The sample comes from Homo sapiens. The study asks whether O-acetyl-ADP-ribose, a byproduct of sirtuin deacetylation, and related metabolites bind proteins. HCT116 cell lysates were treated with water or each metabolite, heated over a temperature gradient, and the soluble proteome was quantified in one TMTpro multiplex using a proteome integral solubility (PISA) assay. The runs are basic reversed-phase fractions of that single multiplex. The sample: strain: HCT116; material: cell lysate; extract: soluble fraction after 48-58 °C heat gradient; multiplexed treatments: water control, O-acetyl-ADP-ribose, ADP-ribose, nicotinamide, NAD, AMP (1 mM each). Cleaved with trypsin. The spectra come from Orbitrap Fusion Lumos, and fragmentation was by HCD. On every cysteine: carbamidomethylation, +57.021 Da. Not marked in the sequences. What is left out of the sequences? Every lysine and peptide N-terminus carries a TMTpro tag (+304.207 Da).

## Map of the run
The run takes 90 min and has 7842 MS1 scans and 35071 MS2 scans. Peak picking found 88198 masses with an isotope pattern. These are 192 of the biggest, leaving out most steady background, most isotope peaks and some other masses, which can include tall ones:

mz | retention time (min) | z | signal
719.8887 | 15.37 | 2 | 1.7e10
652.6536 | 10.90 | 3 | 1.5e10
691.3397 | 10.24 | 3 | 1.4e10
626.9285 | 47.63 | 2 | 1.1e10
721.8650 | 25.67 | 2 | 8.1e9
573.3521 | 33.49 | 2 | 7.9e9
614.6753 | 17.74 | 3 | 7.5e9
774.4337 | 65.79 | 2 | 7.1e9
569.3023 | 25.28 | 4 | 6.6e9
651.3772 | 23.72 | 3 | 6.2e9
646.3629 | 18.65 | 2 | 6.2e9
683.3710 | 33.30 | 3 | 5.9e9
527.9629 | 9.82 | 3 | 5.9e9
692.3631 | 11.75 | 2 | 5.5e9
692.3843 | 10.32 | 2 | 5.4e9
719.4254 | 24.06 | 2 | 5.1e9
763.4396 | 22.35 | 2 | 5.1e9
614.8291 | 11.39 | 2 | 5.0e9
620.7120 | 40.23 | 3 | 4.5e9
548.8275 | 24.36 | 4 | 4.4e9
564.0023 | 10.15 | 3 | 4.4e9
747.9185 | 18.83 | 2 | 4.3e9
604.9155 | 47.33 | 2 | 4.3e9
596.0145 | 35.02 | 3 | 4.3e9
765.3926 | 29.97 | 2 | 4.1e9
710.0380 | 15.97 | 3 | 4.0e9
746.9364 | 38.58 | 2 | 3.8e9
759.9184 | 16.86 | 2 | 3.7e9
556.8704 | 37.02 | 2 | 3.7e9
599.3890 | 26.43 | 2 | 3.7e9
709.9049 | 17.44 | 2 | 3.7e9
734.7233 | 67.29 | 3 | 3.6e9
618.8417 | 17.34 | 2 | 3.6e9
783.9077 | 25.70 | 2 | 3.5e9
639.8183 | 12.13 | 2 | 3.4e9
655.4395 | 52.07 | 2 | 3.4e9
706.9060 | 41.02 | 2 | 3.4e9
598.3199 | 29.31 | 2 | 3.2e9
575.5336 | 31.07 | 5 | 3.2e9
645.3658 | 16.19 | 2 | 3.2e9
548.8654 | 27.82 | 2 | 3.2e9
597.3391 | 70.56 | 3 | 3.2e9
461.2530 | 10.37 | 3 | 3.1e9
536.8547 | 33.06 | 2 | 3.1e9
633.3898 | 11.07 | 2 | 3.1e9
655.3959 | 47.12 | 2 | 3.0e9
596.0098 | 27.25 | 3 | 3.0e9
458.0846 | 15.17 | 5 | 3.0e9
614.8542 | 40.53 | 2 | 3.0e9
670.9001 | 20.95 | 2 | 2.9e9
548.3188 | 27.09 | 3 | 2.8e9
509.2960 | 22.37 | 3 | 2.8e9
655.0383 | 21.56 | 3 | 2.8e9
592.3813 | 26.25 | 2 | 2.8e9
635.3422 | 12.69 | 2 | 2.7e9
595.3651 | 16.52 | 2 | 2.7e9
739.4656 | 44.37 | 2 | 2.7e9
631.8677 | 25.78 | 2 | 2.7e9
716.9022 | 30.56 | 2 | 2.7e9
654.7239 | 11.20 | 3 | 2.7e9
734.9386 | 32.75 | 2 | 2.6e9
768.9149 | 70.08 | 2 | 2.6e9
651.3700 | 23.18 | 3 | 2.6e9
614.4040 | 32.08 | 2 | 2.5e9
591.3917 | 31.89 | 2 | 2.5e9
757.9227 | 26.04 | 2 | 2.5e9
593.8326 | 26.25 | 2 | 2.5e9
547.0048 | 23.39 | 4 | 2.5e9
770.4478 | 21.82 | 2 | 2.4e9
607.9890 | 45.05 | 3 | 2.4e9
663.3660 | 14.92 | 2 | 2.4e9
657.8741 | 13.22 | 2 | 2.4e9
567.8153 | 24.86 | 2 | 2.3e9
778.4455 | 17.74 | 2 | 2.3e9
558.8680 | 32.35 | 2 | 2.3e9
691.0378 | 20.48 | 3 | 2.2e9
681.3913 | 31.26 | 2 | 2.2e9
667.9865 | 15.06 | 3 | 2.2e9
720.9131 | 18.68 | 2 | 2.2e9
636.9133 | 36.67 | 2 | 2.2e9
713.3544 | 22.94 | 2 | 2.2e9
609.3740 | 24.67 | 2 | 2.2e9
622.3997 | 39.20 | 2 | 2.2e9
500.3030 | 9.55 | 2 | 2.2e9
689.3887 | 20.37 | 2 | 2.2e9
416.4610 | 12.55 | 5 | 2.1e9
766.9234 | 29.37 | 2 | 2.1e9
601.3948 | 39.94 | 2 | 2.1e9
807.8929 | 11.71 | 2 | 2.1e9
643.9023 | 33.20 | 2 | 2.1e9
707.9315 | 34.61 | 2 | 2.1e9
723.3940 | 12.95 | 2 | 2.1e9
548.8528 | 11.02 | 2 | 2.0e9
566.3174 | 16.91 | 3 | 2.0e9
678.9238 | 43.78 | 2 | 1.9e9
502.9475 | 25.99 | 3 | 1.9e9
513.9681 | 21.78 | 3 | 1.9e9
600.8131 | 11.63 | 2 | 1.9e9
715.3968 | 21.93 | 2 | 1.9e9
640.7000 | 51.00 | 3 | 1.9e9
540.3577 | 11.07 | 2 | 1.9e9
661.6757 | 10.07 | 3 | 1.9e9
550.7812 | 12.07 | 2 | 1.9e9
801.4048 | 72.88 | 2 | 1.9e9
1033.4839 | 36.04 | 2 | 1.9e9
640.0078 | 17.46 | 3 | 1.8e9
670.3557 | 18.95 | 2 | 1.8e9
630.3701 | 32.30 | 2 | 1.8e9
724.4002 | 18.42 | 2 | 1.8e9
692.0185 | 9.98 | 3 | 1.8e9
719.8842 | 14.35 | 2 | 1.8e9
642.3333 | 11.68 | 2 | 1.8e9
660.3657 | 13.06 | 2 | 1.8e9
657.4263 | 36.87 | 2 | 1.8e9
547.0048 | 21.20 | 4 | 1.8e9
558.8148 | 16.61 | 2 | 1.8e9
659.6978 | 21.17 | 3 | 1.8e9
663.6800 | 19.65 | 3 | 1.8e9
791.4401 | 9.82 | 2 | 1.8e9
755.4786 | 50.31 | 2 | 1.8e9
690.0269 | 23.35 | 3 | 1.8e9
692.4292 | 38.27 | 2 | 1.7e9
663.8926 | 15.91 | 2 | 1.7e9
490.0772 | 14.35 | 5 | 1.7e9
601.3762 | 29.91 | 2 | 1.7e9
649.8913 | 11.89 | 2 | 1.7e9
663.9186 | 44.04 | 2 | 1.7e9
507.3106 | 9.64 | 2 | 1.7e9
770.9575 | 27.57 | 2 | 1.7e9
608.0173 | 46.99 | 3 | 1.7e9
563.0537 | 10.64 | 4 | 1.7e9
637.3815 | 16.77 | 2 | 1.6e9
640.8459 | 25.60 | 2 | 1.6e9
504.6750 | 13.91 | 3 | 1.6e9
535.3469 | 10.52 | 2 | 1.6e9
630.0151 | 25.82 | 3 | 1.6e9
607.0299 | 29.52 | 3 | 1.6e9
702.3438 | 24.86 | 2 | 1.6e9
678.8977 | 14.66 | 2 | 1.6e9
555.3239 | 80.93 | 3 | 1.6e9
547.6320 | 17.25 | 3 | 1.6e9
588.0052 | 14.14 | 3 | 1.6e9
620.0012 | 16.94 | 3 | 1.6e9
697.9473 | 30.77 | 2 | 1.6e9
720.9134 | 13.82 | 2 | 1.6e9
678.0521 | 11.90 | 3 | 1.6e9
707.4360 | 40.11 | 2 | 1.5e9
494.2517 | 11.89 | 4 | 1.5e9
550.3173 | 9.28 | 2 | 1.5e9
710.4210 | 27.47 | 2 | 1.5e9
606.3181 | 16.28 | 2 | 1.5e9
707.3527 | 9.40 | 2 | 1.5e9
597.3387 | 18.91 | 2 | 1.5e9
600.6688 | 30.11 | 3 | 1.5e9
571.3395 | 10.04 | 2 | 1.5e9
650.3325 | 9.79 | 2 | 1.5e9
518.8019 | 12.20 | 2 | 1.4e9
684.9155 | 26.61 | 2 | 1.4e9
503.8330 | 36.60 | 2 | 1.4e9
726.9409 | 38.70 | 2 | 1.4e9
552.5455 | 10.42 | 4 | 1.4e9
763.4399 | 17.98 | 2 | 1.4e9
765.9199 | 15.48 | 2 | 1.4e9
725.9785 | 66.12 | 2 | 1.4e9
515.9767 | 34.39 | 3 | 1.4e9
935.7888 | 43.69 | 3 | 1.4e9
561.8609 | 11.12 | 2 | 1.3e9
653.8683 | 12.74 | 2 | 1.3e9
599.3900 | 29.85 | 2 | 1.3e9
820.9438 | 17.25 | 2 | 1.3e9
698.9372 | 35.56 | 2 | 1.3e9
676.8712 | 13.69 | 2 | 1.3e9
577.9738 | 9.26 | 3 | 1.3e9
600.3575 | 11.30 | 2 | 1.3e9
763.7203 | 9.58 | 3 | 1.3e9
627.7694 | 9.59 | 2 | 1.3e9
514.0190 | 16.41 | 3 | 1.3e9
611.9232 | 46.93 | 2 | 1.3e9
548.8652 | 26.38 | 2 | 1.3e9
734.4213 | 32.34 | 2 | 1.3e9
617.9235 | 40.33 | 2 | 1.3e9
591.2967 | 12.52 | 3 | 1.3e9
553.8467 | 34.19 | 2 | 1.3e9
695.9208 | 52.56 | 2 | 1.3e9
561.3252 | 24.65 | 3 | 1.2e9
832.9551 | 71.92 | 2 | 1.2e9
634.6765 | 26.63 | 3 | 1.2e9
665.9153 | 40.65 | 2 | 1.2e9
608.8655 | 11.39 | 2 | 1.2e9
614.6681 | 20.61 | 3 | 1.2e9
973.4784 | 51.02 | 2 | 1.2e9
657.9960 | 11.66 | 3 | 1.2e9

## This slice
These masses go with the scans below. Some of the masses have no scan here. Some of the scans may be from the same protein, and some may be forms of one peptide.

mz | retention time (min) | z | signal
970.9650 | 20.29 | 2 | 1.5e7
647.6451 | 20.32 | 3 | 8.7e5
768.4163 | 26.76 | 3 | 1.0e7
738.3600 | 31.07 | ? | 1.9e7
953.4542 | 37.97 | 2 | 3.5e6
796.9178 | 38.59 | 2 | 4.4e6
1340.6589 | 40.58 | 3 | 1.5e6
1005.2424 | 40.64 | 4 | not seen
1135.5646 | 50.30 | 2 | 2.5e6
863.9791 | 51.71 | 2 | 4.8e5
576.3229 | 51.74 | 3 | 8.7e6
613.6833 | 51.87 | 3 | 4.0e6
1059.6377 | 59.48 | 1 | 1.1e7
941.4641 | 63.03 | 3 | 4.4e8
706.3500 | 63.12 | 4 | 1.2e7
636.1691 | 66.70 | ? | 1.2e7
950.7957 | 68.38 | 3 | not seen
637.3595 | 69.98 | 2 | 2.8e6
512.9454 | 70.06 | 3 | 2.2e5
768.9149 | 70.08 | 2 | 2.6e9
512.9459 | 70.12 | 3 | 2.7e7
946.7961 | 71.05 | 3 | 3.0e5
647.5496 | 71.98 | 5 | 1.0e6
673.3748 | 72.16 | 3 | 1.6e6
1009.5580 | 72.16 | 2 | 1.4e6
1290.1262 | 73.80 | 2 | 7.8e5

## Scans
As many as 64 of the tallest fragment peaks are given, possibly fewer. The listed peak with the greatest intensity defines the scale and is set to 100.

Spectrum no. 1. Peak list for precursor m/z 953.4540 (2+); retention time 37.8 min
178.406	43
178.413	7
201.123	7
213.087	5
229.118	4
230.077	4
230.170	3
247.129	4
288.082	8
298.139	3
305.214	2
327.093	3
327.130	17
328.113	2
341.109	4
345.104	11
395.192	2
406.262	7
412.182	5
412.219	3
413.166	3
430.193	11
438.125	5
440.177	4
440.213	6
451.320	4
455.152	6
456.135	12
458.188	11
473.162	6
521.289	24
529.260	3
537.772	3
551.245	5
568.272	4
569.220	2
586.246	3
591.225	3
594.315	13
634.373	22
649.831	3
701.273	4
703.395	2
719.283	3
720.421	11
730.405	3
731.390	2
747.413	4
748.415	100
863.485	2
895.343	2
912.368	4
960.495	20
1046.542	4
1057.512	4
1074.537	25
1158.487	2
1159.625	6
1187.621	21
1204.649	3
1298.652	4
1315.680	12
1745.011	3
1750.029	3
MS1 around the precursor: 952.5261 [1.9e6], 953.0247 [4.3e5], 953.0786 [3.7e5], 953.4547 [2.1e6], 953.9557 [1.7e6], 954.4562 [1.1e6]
Marked peaks:
247.129  y2+ +LD
591.225  y6+
719.283  y7+ +Q
1158.487  y11+
406.262  b1+ +T
521.289  b2+ +D
634.373  b3+ +L
748.415  b4+ +N
960.495  b6+ +PD
1074.537  b7+ +N
1187.621  b8+ +L
1315.680  b9+ +Q
229.118  y2-H2O+
701.273  y7-H2O+
730.405  b4-H2O+
731.390  b4-NH3+
1057.512  b7-NH3+
1298.652  b9-NH3+
720.421  a4+
1046.542  a7+
1159.625  a8+
213.087  internal-PD
230.077  internal-DN
288.082  internal-GDD
327.130  internal-NPD
345.104  internal-GGDD
440.213  internal-DLNP
568.272  internal-PDNLQ
305.214  tag ion
Candidate: TDLNPDNLQGGDDLD
Conf.: 99%
Also possible: none found
Source protein: Creatine kinase B-type (CKB, P12277)

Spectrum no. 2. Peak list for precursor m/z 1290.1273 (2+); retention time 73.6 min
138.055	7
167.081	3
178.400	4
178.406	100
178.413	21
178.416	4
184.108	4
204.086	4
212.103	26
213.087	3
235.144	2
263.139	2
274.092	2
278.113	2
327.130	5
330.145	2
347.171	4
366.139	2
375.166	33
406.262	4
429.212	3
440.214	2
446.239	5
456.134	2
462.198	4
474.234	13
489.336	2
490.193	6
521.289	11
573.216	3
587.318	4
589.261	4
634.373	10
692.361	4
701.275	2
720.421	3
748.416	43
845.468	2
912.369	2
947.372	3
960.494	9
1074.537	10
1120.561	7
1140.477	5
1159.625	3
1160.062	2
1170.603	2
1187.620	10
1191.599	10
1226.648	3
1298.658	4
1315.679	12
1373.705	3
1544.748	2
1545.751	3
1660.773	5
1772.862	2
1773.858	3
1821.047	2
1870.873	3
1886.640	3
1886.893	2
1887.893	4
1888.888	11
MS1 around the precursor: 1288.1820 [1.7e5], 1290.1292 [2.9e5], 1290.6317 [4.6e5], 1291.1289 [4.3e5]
Against scan 1, the neutral mass is about 673.35 Da heavier. Recurring here: scan 1's b1+, b2+, b3+, b4+, b6+, b7+, b8+ and b9+.
Marked peaks:
692.361  y6+
406.262  b1+ +T
521.289  b2+ +D
634.373  b3+ +L
748.416  b4+ +N
845.468  b5+ +P
960.494  b6+ +D
1074.537  b7+ +N
1187.620  b8+ +L
1315.679  b9+ +Q
1544.748  b12+ +GGD
1772.862  b14+ +DL
1887.893  b15+ +D
1170.603  b8-NH3+
1298.658  b9-NH3+
1870.873  b15-NH3+
720.421  a4+
1159.625  a8+
327.130  internal-NPD
375.166  internal-PNY
440.214  internal-DLNP
474.234  internal-PNYV
490.193  internal-DPNY
587.318  internal-PNYVL
1545.751  b12+ 13C
1773.858  b14+ 13C
Candidate: TDLNPDNLQGGDDLDPNYVLS
Conf.: 99%
Also possible: none found
Source protein: Creatine kinase B-type (CKB, P12277)

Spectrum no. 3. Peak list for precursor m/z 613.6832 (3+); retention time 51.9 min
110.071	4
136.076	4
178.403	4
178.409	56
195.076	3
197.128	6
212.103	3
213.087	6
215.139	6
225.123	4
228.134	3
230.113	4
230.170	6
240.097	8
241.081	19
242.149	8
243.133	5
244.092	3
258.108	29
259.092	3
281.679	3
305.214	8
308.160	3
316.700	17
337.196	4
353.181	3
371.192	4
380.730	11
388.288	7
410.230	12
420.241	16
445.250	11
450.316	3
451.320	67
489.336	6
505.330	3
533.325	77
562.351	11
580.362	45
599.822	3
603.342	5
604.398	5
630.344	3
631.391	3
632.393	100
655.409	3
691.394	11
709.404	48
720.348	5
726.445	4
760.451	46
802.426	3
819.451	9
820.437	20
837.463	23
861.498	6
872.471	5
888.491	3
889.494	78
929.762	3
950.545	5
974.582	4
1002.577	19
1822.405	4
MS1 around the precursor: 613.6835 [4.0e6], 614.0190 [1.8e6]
Marked peaks:
451.320  y1+ +K
580.362  y2+ +E
709.404  y3+ +E
837.463  y4+ +Q
950.545  y5+ +L
420.241  b1+ +D
533.325  b2+ +L
632.393  b3+ +V
760.451  b4+ +Q
889.494  b5+ +E
1002.577  b6+ +L
562.351  y2-H2O+
281.679  y2-H2O++
691.394  y3-H2O+
819.451  y4-H2O+
820.437  y4-NH3+
410.230  y4-H2O++
872.471  b5-NH3+
505.330  a2+
604.398  a3+
861.498  a5+
974.582  a6+
215.139  internal-EL-CO
225.123  internal-EL-H2O
228.134  internal-VQ
230.113  internal-QE-CO
240.097  internal-QE-H2O
241.081  internal-EE-H2O
242.149  internal-LQ
243.133  internal-EL
258.108  internal-QE
259.092  internal-EE
353.181  internal-QEL-H2O
371.192  internal-QEL
305.214  tag ion
Candidate: DLVQELQEEK
Conf.: 99%
Also possible: none found
Source protein: E3 ubiquitin-protein ligase Mdm2 (MDM2, Q00987)

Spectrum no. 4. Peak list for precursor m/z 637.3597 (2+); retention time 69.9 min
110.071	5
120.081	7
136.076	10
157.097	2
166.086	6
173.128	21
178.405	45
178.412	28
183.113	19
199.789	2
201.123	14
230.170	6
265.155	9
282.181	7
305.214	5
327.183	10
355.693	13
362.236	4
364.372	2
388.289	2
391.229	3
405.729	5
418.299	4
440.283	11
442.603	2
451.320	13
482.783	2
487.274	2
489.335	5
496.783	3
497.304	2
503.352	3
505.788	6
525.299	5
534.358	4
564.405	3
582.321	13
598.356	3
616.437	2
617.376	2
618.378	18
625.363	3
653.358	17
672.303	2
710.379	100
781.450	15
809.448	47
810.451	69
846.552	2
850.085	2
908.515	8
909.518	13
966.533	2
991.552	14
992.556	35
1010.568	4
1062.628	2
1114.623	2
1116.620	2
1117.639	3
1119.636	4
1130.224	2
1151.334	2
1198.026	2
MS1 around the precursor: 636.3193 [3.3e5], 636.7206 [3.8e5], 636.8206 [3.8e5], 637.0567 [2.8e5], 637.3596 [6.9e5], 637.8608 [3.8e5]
Marked peaks:
166.086  y1+ +F
265.155  y2+ +V
362.236  b1+ +G
525.299  b2+ +Y
582.321  b3+ +G
653.358  b4+ +A
710.379  b5+ +G
809.448  b6+ +V
908.515  b7+ +V
991.552  b8-H2O+
497.304  a2+
625.363  a4+
781.450  a6+
120.081  imm F
136.076  imm Y
305.214  tag ion
Candidate: GYGAGVVTVF
Conf.: 99%
Also possible: none found
Source protein: ADP-ribosylhydrolase ARH3 (ADPRS, Q9NX46)

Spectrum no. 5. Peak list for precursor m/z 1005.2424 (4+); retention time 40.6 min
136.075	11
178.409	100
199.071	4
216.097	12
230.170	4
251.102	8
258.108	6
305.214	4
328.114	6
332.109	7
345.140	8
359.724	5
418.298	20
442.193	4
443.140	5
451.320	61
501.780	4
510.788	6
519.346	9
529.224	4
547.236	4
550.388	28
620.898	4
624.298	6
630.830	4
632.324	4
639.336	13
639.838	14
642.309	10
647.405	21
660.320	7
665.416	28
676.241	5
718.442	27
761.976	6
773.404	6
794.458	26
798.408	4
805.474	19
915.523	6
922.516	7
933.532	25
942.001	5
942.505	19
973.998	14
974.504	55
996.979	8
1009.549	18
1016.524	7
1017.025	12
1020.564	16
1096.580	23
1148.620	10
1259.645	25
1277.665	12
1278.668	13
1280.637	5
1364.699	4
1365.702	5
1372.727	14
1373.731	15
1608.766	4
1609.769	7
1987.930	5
Marked peaks:
451.320  y1+ +K
550.388  y2+ +V
665.416  y3+ +D
794.458  y4+ +E
922.516  y5+ +Q
1009.549  y6+ +S
1096.580  y7+ +S
1259.645  y8+ +Y
1372.727  y9+ +I
1016.524  y16++
418.298  b1+ +I
519.346  b2+ +T
647.405  b3+ +Q
718.442  b4+ +A
805.474  b5+ +S
933.532  b6+ +Q
1020.564  b7+ +S
1148.620  b8+ +Q
1277.665  b9+ +E
1364.699  b10+ +S
1608.766  b12+ +ED
915.523  b6-H2O+
216.097  internal-SQ
251.102  internal-YS
258.108  internal-QE
332.109  internal-SED
345.140  internal-SQE
547.236  internal-PSTSSS
136.075  imm Y
305.214  tag ion
1017.025  y16++ 13C
1278.668  b9+ 13C
1365.702  b10+ 13C
1373.731  y9+ 13C
1609.769  b12+ 13C
Candidate: ITQASQSQESEDYSQPSTSSSIIYSSQEDVK
Conf.: 99%
Also possible: none found
Source protein: E3 ubiquitin-protein ligase Mdm2 (MDM2, Q00987)

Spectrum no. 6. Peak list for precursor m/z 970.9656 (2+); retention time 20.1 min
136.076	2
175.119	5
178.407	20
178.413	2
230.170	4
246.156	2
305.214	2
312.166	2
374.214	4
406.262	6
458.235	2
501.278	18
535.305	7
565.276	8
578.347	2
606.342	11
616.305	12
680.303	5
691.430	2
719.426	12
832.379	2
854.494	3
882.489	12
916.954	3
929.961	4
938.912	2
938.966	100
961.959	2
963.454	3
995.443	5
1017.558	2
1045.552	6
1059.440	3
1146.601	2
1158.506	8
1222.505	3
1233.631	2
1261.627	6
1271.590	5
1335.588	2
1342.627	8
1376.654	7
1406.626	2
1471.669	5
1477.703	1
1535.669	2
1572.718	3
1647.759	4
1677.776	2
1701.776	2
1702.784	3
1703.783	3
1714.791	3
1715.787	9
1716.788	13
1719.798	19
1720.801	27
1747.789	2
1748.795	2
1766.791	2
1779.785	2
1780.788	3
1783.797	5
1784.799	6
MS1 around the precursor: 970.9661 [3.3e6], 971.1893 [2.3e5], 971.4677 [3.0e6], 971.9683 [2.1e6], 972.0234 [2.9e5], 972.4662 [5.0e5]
Marked peaks:
175.119  y1+ +R
246.156  y2+ +A
565.276  y5+ +TAM[Oxidation]
680.303  y6+ +D
1059.440  y9+ +YTD
1222.505  y10+ +Y
1335.588  y11+ +L
1406.626  y12+ +A
1535.669  y13+ +E
406.262  b1+ +T
535.305  b2+ +E
606.342  b3+ +A
719.426  b4+ +L
882.489  b5+ +Y
1045.552  b6+ +Y
1146.601  b7+ +T
1261.627  b8+ +D
1376.654  b9+ +D
1477.703  b10+ +T
501.278  y5-CH4SO+
616.305  y6-CH4SO+
832.379  y8-CH4SO+
995.443  y9-CH4SO+
1158.506  y10-CH4SO+
1271.590  y11-CH4SO+
1342.627  y12-CH4SO+
1471.669  y13-CH4SO+
1677.776  b12-H2O+
1748.795  b13-H2O+
578.347  a3+
691.430  a4+
854.494  a5+
1017.558  a6+
1233.631  a8+
938.966  p-CH4SO++
961.959  p-H2O++
136.076  imm Y
305.214  tag ion
Candidate: TEALYYTDDTAM[Oxidation]AR
Conf.: 99%
Also possible: none found
Source protein: ADP-ribosylhydrolase ARH3 (ADPRS, Q9NX46)

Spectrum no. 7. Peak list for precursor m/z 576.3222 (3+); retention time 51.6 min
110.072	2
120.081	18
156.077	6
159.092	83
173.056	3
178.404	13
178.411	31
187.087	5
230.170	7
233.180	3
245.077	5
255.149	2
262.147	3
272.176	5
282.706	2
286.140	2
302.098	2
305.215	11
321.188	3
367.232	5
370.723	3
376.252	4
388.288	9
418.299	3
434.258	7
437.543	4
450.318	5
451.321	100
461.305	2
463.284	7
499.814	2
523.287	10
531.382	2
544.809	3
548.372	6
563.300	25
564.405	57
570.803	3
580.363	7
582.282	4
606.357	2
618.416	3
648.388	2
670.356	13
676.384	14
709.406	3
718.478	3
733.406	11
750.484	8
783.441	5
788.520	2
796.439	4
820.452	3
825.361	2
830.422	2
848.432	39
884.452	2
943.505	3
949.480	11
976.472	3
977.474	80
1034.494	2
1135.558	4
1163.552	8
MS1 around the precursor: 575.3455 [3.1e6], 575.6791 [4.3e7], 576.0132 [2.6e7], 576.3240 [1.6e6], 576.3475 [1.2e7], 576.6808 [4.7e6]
Marked peaks:
451.321  y1+ +K
564.405  y2+ +L
282.706  y2++
750.484  y3+ +W
434.258  b1+ +E
563.300  b2+ +E
676.384  b3+ +L
733.406  b4+ +G
848.432  b5+ +D
977.474  b6+ +E
1163.552  b7+ +W
367.232  y3-NH3++
830.422  b5-H2O+
648.388  a3+
949.480  a6+
1135.558  a7+
173.056  internal-GD
245.077  internal-DE
286.140  internal-LGD
302.098  internal-GDE
159.092  imm W
305.215  tag ion
Candidate: EELGDEWLK
Conf.: 99%
Also possible: none found
Source protein: Deoxyribose-phosphate aldolase (DERA, Q9Y315)

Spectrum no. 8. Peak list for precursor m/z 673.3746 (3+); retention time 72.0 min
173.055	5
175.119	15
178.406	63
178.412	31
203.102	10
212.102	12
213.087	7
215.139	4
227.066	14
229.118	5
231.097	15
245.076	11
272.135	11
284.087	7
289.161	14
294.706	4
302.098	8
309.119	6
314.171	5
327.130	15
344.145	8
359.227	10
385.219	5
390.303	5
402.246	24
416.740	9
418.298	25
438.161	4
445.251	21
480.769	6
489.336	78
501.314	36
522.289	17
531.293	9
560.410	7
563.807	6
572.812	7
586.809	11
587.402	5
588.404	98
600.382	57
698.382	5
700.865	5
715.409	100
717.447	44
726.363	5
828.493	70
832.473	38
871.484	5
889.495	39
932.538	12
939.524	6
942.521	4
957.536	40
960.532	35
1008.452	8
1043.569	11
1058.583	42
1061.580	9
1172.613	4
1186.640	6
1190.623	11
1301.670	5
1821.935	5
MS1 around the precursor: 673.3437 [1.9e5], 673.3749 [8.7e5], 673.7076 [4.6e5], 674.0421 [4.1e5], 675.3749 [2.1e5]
Marked peaks:
175.119  y1+ +R
289.161  y2+ +N
402.246  y3+ +I
501.314  y4+ +V
600.382  y5+ +V
715.409  y6+ +D
828.493  y7+ +I
957.536  y8+ +E
1058.583  y9+ +T
1186.640  y11+ +GA
1301.670  y12+ +D
418.298  b1+ +L
489.336  b2+ +A
588.404  b3+ +V
717.447  b4+ +E
832.473  b5+ +D
889.495  b6+ +G
960.532  b7+ +A
1061.580  b8+ +T
1190.623  b9+ +E
272.135  y2-NH3+
385.219  y3-NH3+
698.382  y6-NH3+
939.524  y8-H2O+
871.484  b6-H2O+
942.521  b7-H2O+
1043.569  b8-H2O+
1172.613  b9-H2O+
390.303  a1+
560.410  a3+
932.538  a7+
173.055  internal-DG
203.102  internal-TE-CO
213.087  internal-TE-H2O
227.066  internal-ED-H2O
229.118  internal-VE
231.097  internal-TE
245.076  internal-ED
284.087  internal-EDG-H2O
302.098  internal-EDG
314.171  internal-DVV
344.145  internal-VED
Candidate: LAVEDGATEIDVVINR
Conf.: 99%
Also possible: none found
Source protein: Deoxyribose-phosphate aldolase (DERA, Q9Y315)

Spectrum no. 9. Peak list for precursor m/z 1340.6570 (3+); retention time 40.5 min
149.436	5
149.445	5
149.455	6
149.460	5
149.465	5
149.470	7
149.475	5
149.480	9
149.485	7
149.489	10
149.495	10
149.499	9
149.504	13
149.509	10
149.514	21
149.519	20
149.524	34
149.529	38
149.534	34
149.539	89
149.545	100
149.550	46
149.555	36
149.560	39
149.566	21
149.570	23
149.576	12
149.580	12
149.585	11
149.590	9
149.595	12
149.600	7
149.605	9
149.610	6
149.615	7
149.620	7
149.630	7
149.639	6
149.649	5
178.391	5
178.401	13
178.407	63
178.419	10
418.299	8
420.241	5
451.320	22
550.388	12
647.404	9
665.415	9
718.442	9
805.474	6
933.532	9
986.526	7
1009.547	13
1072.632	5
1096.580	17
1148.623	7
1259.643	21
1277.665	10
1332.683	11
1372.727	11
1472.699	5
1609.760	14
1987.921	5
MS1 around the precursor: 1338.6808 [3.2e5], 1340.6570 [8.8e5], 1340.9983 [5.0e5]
Marked peaks:
451.320  y1+ +K
550.388  y2+ +V
665.415  y3+ +D
1009.547  y6+ +SQE
1096.580  y7+ +S
1259.643  y8+ +Y
1372.727  y9+ +I
418.299  b1+ +I
647.404  b3+ +TQ
718.442  b4+ +A
805.474  b5+ +S
933.532  b6+ +Q
1148.623  b8+ +SQ
1277.665  b9+ +E
Candidate: ITQASQSQESEDYSQPSTSSSIIYSSQEDVK with an M+2 precursor
Conf.: 85%
Also possible: anything else - 15%
Source protein: E3 ubiquitin-protein ligase Mdm2 (MDM2, Q00987)

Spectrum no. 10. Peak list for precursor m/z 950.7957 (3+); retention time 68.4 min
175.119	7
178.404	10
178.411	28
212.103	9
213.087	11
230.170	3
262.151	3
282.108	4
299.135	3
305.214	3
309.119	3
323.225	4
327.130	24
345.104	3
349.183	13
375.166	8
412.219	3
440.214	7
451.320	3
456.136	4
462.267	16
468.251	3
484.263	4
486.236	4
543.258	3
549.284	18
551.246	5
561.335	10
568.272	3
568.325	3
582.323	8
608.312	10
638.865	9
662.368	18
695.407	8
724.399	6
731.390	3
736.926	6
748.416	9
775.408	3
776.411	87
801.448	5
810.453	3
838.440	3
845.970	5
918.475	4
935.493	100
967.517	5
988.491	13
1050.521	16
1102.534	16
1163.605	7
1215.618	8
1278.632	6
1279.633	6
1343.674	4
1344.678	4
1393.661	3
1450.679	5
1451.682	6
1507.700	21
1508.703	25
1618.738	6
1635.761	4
Marked peaks:
175.119  y1+ +R
262.151  y2+ +S
349.183  y3+ +S
462.267  y4+ +L
561.335  y5+ +V
724.399  y6+ +Y
838.440  y7+ +N
935.493  y8+ +P
468.251  y8++
1050.521  y9+ +D
1163.605  y10+ +L
1278.632  y11+ +D
1393.661  y12+ +D
1450.679  y13+ +G
1507.700  y14+ +G
1635.761  y15+ +Q
549.284  b2+ +T[Formyl]D
662.368  b3+ +L
776.411  b4+ +N
988.491  b6+ +PD
1102.534  b7+ +N
1215.618  b8+ +L
1343.674  b9+ +Q
918.475  y8-NH3+
1618.738  y15-NH3+
748.416  a4+
212.103  internal-NP
213.087  internal-PD
327.130  internal-NPD
345.104  internal-GGDD
375.166  internal-PNY
440.214  internal-DLNP
568.272  internal-PDNLQ
305.214  tag ion
1279.633  y11+ 13C
1344.678  b9+ 13C
1451.682  y13+ 13C
1508.703  y14+ 13C
Candidate: T[Formyl]DLNPDNLQGGDDLDPNYVLSSR
Conf.: 90%
Also possible: none found
Source protein: Creatine kinase B-type (CKB, P12277)

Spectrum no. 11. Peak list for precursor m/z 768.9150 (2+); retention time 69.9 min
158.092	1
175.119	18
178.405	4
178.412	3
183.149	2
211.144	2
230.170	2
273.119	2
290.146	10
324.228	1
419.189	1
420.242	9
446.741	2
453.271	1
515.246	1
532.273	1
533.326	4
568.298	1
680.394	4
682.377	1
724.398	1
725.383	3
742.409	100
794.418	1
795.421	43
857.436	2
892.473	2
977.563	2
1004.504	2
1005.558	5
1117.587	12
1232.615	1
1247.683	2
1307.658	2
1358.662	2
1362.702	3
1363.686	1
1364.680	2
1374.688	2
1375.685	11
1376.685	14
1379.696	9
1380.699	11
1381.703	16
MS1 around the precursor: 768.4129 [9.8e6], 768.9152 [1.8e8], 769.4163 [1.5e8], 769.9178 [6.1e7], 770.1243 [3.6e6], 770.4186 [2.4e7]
Marked peaks:
175.119  y1+ +R
290.146  y2+ +D
419.189  y3+ +E
532.273  y4+ +I
742.409  y6+ +PI
857.436  y7+ +D
1004.504  y8+ +F
1117.587  y9+ +L
420.242  b1+ +D
533.326  b2+ +L
680.394  b3+ +F
795.421  b4+ +D
892.473  b5+ +P
1005.558  b6+ +I
1247.683  b8+ +IE
1362.702  b9+ +D
158.092  y1-NH3+
273.119  y2-NH3+
515.246  y4-NH3+
724.398  y6-H2O+
725.383  y6-NH3+
977.563  a6+
183.149  internal-PI-CO
211.144  internal-PI
324.228  internal-PII
453.271  internal-PIIE
568.298  internal-PIIED
Candidate: DLFDPIIEDR
Conf.: 99%
Also possible: none found
Source protein: Creatine kinase B-type (CKB, P12277)

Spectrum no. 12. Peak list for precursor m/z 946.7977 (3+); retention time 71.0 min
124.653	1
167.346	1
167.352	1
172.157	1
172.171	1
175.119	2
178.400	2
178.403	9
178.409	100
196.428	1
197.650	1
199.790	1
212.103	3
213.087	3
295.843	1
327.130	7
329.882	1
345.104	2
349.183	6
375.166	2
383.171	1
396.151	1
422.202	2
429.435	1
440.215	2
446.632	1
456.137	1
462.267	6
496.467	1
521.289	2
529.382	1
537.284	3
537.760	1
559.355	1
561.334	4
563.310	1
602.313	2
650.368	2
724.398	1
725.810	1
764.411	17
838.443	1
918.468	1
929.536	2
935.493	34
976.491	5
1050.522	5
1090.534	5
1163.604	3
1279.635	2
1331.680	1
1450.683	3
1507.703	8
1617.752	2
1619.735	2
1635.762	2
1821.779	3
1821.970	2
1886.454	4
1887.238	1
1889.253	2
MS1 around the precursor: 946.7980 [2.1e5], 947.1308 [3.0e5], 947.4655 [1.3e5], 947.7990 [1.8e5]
Marked peaks: none made
Candidate: no reliable match

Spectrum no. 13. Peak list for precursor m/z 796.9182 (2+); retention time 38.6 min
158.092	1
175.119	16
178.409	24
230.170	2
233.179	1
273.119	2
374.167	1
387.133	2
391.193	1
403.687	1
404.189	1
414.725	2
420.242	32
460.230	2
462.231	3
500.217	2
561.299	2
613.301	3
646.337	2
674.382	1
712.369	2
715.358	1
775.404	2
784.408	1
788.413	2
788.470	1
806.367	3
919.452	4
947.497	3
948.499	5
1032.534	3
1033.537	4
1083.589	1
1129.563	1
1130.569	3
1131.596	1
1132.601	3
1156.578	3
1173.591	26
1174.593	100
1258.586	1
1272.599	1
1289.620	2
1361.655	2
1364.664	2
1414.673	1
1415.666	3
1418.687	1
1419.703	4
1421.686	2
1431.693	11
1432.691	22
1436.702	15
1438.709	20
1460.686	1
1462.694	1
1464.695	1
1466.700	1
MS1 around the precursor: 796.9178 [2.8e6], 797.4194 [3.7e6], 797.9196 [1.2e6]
Marked peaks:
175.119  y1+ +R
391.193  y3+ +TD
462.231  y4+ +A
561.299  y5+ +V
674.382  y6+ +L
947.497  y8+ +CL
1173.591  y10+ +PE
420.242  b1+ +D
646.337  b3+ +PE
806.367  b4+ +C
919.452  b5+ +L
1032.534  b6+ +L
1131.596  b7+ +V
158.092  y1-NH3+
273.119  y2-NH3+
374.167  y3-NH3+
387.133  internal-PEC
500.217  internal-PECL
613.301  internal-PECLL
712.369  internal-PECLLV
Candidate: DPECLLVATDR
Conf.: 99%
Also possible: none found
Source protein: Chronophin (PDXP, Q96GD0)

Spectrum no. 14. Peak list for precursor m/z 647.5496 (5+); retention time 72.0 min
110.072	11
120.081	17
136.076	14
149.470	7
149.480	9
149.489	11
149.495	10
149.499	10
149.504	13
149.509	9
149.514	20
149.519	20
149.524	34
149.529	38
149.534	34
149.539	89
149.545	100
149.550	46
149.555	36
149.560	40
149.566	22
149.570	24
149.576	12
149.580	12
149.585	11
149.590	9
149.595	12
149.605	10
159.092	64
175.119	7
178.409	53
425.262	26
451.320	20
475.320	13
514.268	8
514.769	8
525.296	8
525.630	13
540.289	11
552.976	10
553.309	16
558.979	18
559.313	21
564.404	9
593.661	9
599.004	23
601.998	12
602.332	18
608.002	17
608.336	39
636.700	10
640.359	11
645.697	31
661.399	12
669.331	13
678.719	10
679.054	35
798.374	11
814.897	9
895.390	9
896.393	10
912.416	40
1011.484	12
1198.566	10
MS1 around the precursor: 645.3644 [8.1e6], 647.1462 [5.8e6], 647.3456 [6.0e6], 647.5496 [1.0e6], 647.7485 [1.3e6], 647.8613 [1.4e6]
Marked peaks:
175.119  y1+ +R
425.262  y3+ +HL
540.289  y4+ +D
669.331  y5+ +E
798.374  y6+ +E
912.416  y7+ +N
1011.484  y8+ +V
475.320  b2+ +GI
661.399  b3+ +W
514.268  b6++ +HND
525.296  b8+++ +NK
558.979  b9+++ +T
608.002  b10+++ +F
645.697  b11+++ +L
678.719  b12+++ +V
895.390  y7-NH3+
110.072  imm H
120.081  imm F
159.092  imm W
514.769  b6++ 13C
525.630  b8+++ 13C
559.313  b9+++ 13C
608.336  b10+++ 13C
679.054  b12+++ 13C
896.393  y7-NH3+ 13C
Candidate: GIWHNDNKTFLVWVNEEDHLR with an M+3 precursor
Conf.: 98%
Also possible: none found
Source protein: Creatine kinase B-type (CKB, P12277)

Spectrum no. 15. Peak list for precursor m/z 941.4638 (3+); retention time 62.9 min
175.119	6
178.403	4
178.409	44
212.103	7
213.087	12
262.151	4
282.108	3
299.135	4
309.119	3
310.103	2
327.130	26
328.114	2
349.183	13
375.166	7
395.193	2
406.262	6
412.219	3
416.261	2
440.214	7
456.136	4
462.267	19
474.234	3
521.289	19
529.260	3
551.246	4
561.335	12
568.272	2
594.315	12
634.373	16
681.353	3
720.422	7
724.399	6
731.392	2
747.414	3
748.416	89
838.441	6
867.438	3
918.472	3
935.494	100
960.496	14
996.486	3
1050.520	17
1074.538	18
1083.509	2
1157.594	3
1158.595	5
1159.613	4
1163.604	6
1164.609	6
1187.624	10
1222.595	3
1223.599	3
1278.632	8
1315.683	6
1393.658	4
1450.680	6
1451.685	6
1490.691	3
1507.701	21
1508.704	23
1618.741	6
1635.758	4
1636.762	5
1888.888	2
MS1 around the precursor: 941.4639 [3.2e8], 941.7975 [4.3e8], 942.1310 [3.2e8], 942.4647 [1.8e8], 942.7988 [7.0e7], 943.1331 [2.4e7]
Compared with scan 10, this peptide measures about 28.00 Da lighter. Shared peaks include scan 10's y8+, y9+, y10+, y11+, y12+, y13+, y14+ and y15+. Shifted by that mass: that scan's b2+ to 521.289, b3+ to 634.373, b4+ to 748.416, b6+ to 960.496, b7+ to 1074.538.
Marked peaks:
175.119  y1+ +R
262.151  y2+ +S
349.183  y3+ +S
462.267  y4+ +L
561.335  y5+ +V
724.399  y6+ +Y
838.441  y7+ +N
935.494  y8+ +P
1050.520  y9+ +D
1163.604  y10+ +L
1278.632  y11+ +D
1393.658  y12+ +D
1450.680  y13+ +G
1507.701  y14+ +G
1635.758  y15+ +Q
406.262  b1+ +T
521.289  b2+ +D
634.373  b3+ +L
748.416  b4+ +N
960.496  b6+ +PD
1074.538  b7+ +N
1187.624  b8+ +L
1315.683  b9+ +Q
918.472  y8-NH3+
1618.741  y15-NH3+
731.392  b4-NH3+
720.422  a4+
212.103  internal-NP
213.087  internal-PD
327.130  internal-NPD
375.166  internal-PNY
440.214  internal-DLNP
474.234  internal-PNYV
568.272  internal-PDNLQ
1164.609  y10+ 13C
1451.685  y13+ 13C
1508.704  y14+ 13C
1636.762  y15+ 13C
Candidate: TDLNPDNLQGGDDLDPNYVLSSR
Conf.: 99%
Also possible: none found
Source protein: Creatine kinase B-type (CKB, P12277)

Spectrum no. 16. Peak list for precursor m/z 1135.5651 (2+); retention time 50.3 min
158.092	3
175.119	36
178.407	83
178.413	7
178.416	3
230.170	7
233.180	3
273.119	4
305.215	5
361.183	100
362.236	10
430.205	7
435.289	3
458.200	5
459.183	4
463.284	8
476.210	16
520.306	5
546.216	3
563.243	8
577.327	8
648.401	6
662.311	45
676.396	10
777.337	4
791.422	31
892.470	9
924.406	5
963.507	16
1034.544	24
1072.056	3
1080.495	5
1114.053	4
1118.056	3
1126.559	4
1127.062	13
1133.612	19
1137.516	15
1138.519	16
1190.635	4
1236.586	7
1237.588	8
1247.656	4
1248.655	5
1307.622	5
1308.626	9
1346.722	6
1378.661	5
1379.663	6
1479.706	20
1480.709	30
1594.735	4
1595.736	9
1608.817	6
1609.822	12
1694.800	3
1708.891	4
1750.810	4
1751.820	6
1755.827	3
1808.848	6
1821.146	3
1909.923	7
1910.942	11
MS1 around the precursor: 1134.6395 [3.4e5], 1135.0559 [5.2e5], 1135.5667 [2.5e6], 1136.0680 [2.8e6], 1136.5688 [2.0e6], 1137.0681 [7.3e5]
Marked peaks:
175.119  y1+ +R
361.183  y3+ +AD
476.210  y4+ +N[Deamidated]
563.243  y5+ +S
662.311  y6+ +V
777.337  y7+ +D
924.406  y8+ +F
1080.495  y10+ +GV
1137.516  y11+ +G
1236.586  y12+ +V
1307.622  y13+ +A
1378.661  y14+ +A
1479.706  y15+ +T
1594.735  y16+ +D
1750.810  y18+ +GV
362.236  b1+ +G
463.284  b2+ +T
520.306  b3+ +G
577.327  b4+ +G
676.396  b5+ +V
791.422  b6+ +D
892.470  b7+ +T
963.507  b8+ +A
1034.544  b9+ +A
1133.612  b10+ +V
1190.635  b11+ +G
1247.656  b12+ +G
1346.722  b13+ +V
1608.817  b15+ +FD
158.092  y1-NH3+
273.119  y2-NH3+
458.200  y4-H2O+
459.183  y4-NH3+
546.216  y5-NH3+
435.289  a2+
648.401  a5+
1126.559  p-H2O++
1127.062  p-NH3++
305.215  tag ion
1138.519  y11+ 13C
1237.588  y12+ 13C
1248.655  b12+ 13C
1308.626  y13+ 13C
1379.663  y14+ 13C
1480.709  y15+ 13C
1751.820  y18+ 13C
Candidate: GTGGVDTAAVGGVFDVSN[Deamidated]ADR
Conf.: 99%
Also possible: none found
Source protein: Creatine kinase B-type (CKB, P12277)

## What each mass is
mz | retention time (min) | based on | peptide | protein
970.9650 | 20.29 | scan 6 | TEALYYTDDTAM[Oxidation]AR | ADPRS
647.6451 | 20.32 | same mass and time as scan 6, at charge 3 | TEALYYTDDTAM[Oxidation]AR | ADPRS
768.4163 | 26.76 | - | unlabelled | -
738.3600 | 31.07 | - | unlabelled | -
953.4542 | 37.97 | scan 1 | TDLNPDNLQGGDDLD | CKB
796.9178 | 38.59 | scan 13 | DPECLLVATDR | PDXP
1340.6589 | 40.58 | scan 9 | ITQASQSQESEDYSQPSTSSSIIYSSQEDVK with an M+2 precursor | MDM2
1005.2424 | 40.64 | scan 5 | ITQASQSQESEDYSQPSTSSSIIYSSQEDVK | MDM2
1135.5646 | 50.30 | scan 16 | GTGGVDTAAVGGVFDVSN[Deamidated]ADR | CKB
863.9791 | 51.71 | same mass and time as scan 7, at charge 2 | EELGDEWLK | DERA
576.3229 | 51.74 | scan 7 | EELGDEWLK | DERA
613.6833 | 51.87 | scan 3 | DLVQELQEEK | MDM2
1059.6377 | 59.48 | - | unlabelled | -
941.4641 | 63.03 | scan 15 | TDLNPDNLQGGDDLDPNYVLSSR | CKB
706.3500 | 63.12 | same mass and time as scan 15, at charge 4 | TDLNPDNLQGGDDLDPNYVLSSR | CKB
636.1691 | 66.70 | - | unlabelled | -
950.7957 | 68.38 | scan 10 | T[Formyl]DLNPDNLQGGDDLDPNYVLSSR | CKB
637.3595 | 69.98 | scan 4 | GYGAGVVTVF | ADPRS
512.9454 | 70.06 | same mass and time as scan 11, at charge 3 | DLFDPIIEDR | CKB
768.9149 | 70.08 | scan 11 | DLFDPIIEDR | CKB
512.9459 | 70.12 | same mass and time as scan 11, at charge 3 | DLFDPIIEDR | CKB
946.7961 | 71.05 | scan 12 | unlabelled | -
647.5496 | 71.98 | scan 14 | GIWHNDNKTFLVWVNEEDHLR with an M+3 precursor | CKB
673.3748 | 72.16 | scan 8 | LAVEDGATEIDVVINR | DERA
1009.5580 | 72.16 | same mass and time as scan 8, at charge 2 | LAVEDGATEIDVVINR | DERA
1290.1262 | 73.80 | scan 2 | TDLNPDNLQGGDDLDPNYVLS | CKB

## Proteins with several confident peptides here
- Scans 1, 2, 10, 11, 14, 15 and 16: 6 peptides of Creatine kinase B-type (CKB, P12277). These scans cover residues 87-96, 108-130, 216-236 and 321-341 of its 381 residues.
- Scans 3, 5 and 9: 2 peptides of E3 ubiquitin-protein ligase Mdm2 (MDM2, Q00987). These scans cover residues 137-146 and 382-412 of its 491 residues.
- Scans 4 and 6: 2 peptides of ADP-ribosylhydrolase ARH3 (ADPRS, Q9NX46). These scans cover residues 70-83 and 115-124 of its 363 residues.
- Scans 7 and 8: 2 peptides of Deoxyribose-phosphate aldolase (DERA, Q9Y315). These scans cover residues 145-160 and 274-282 of its 318 residues.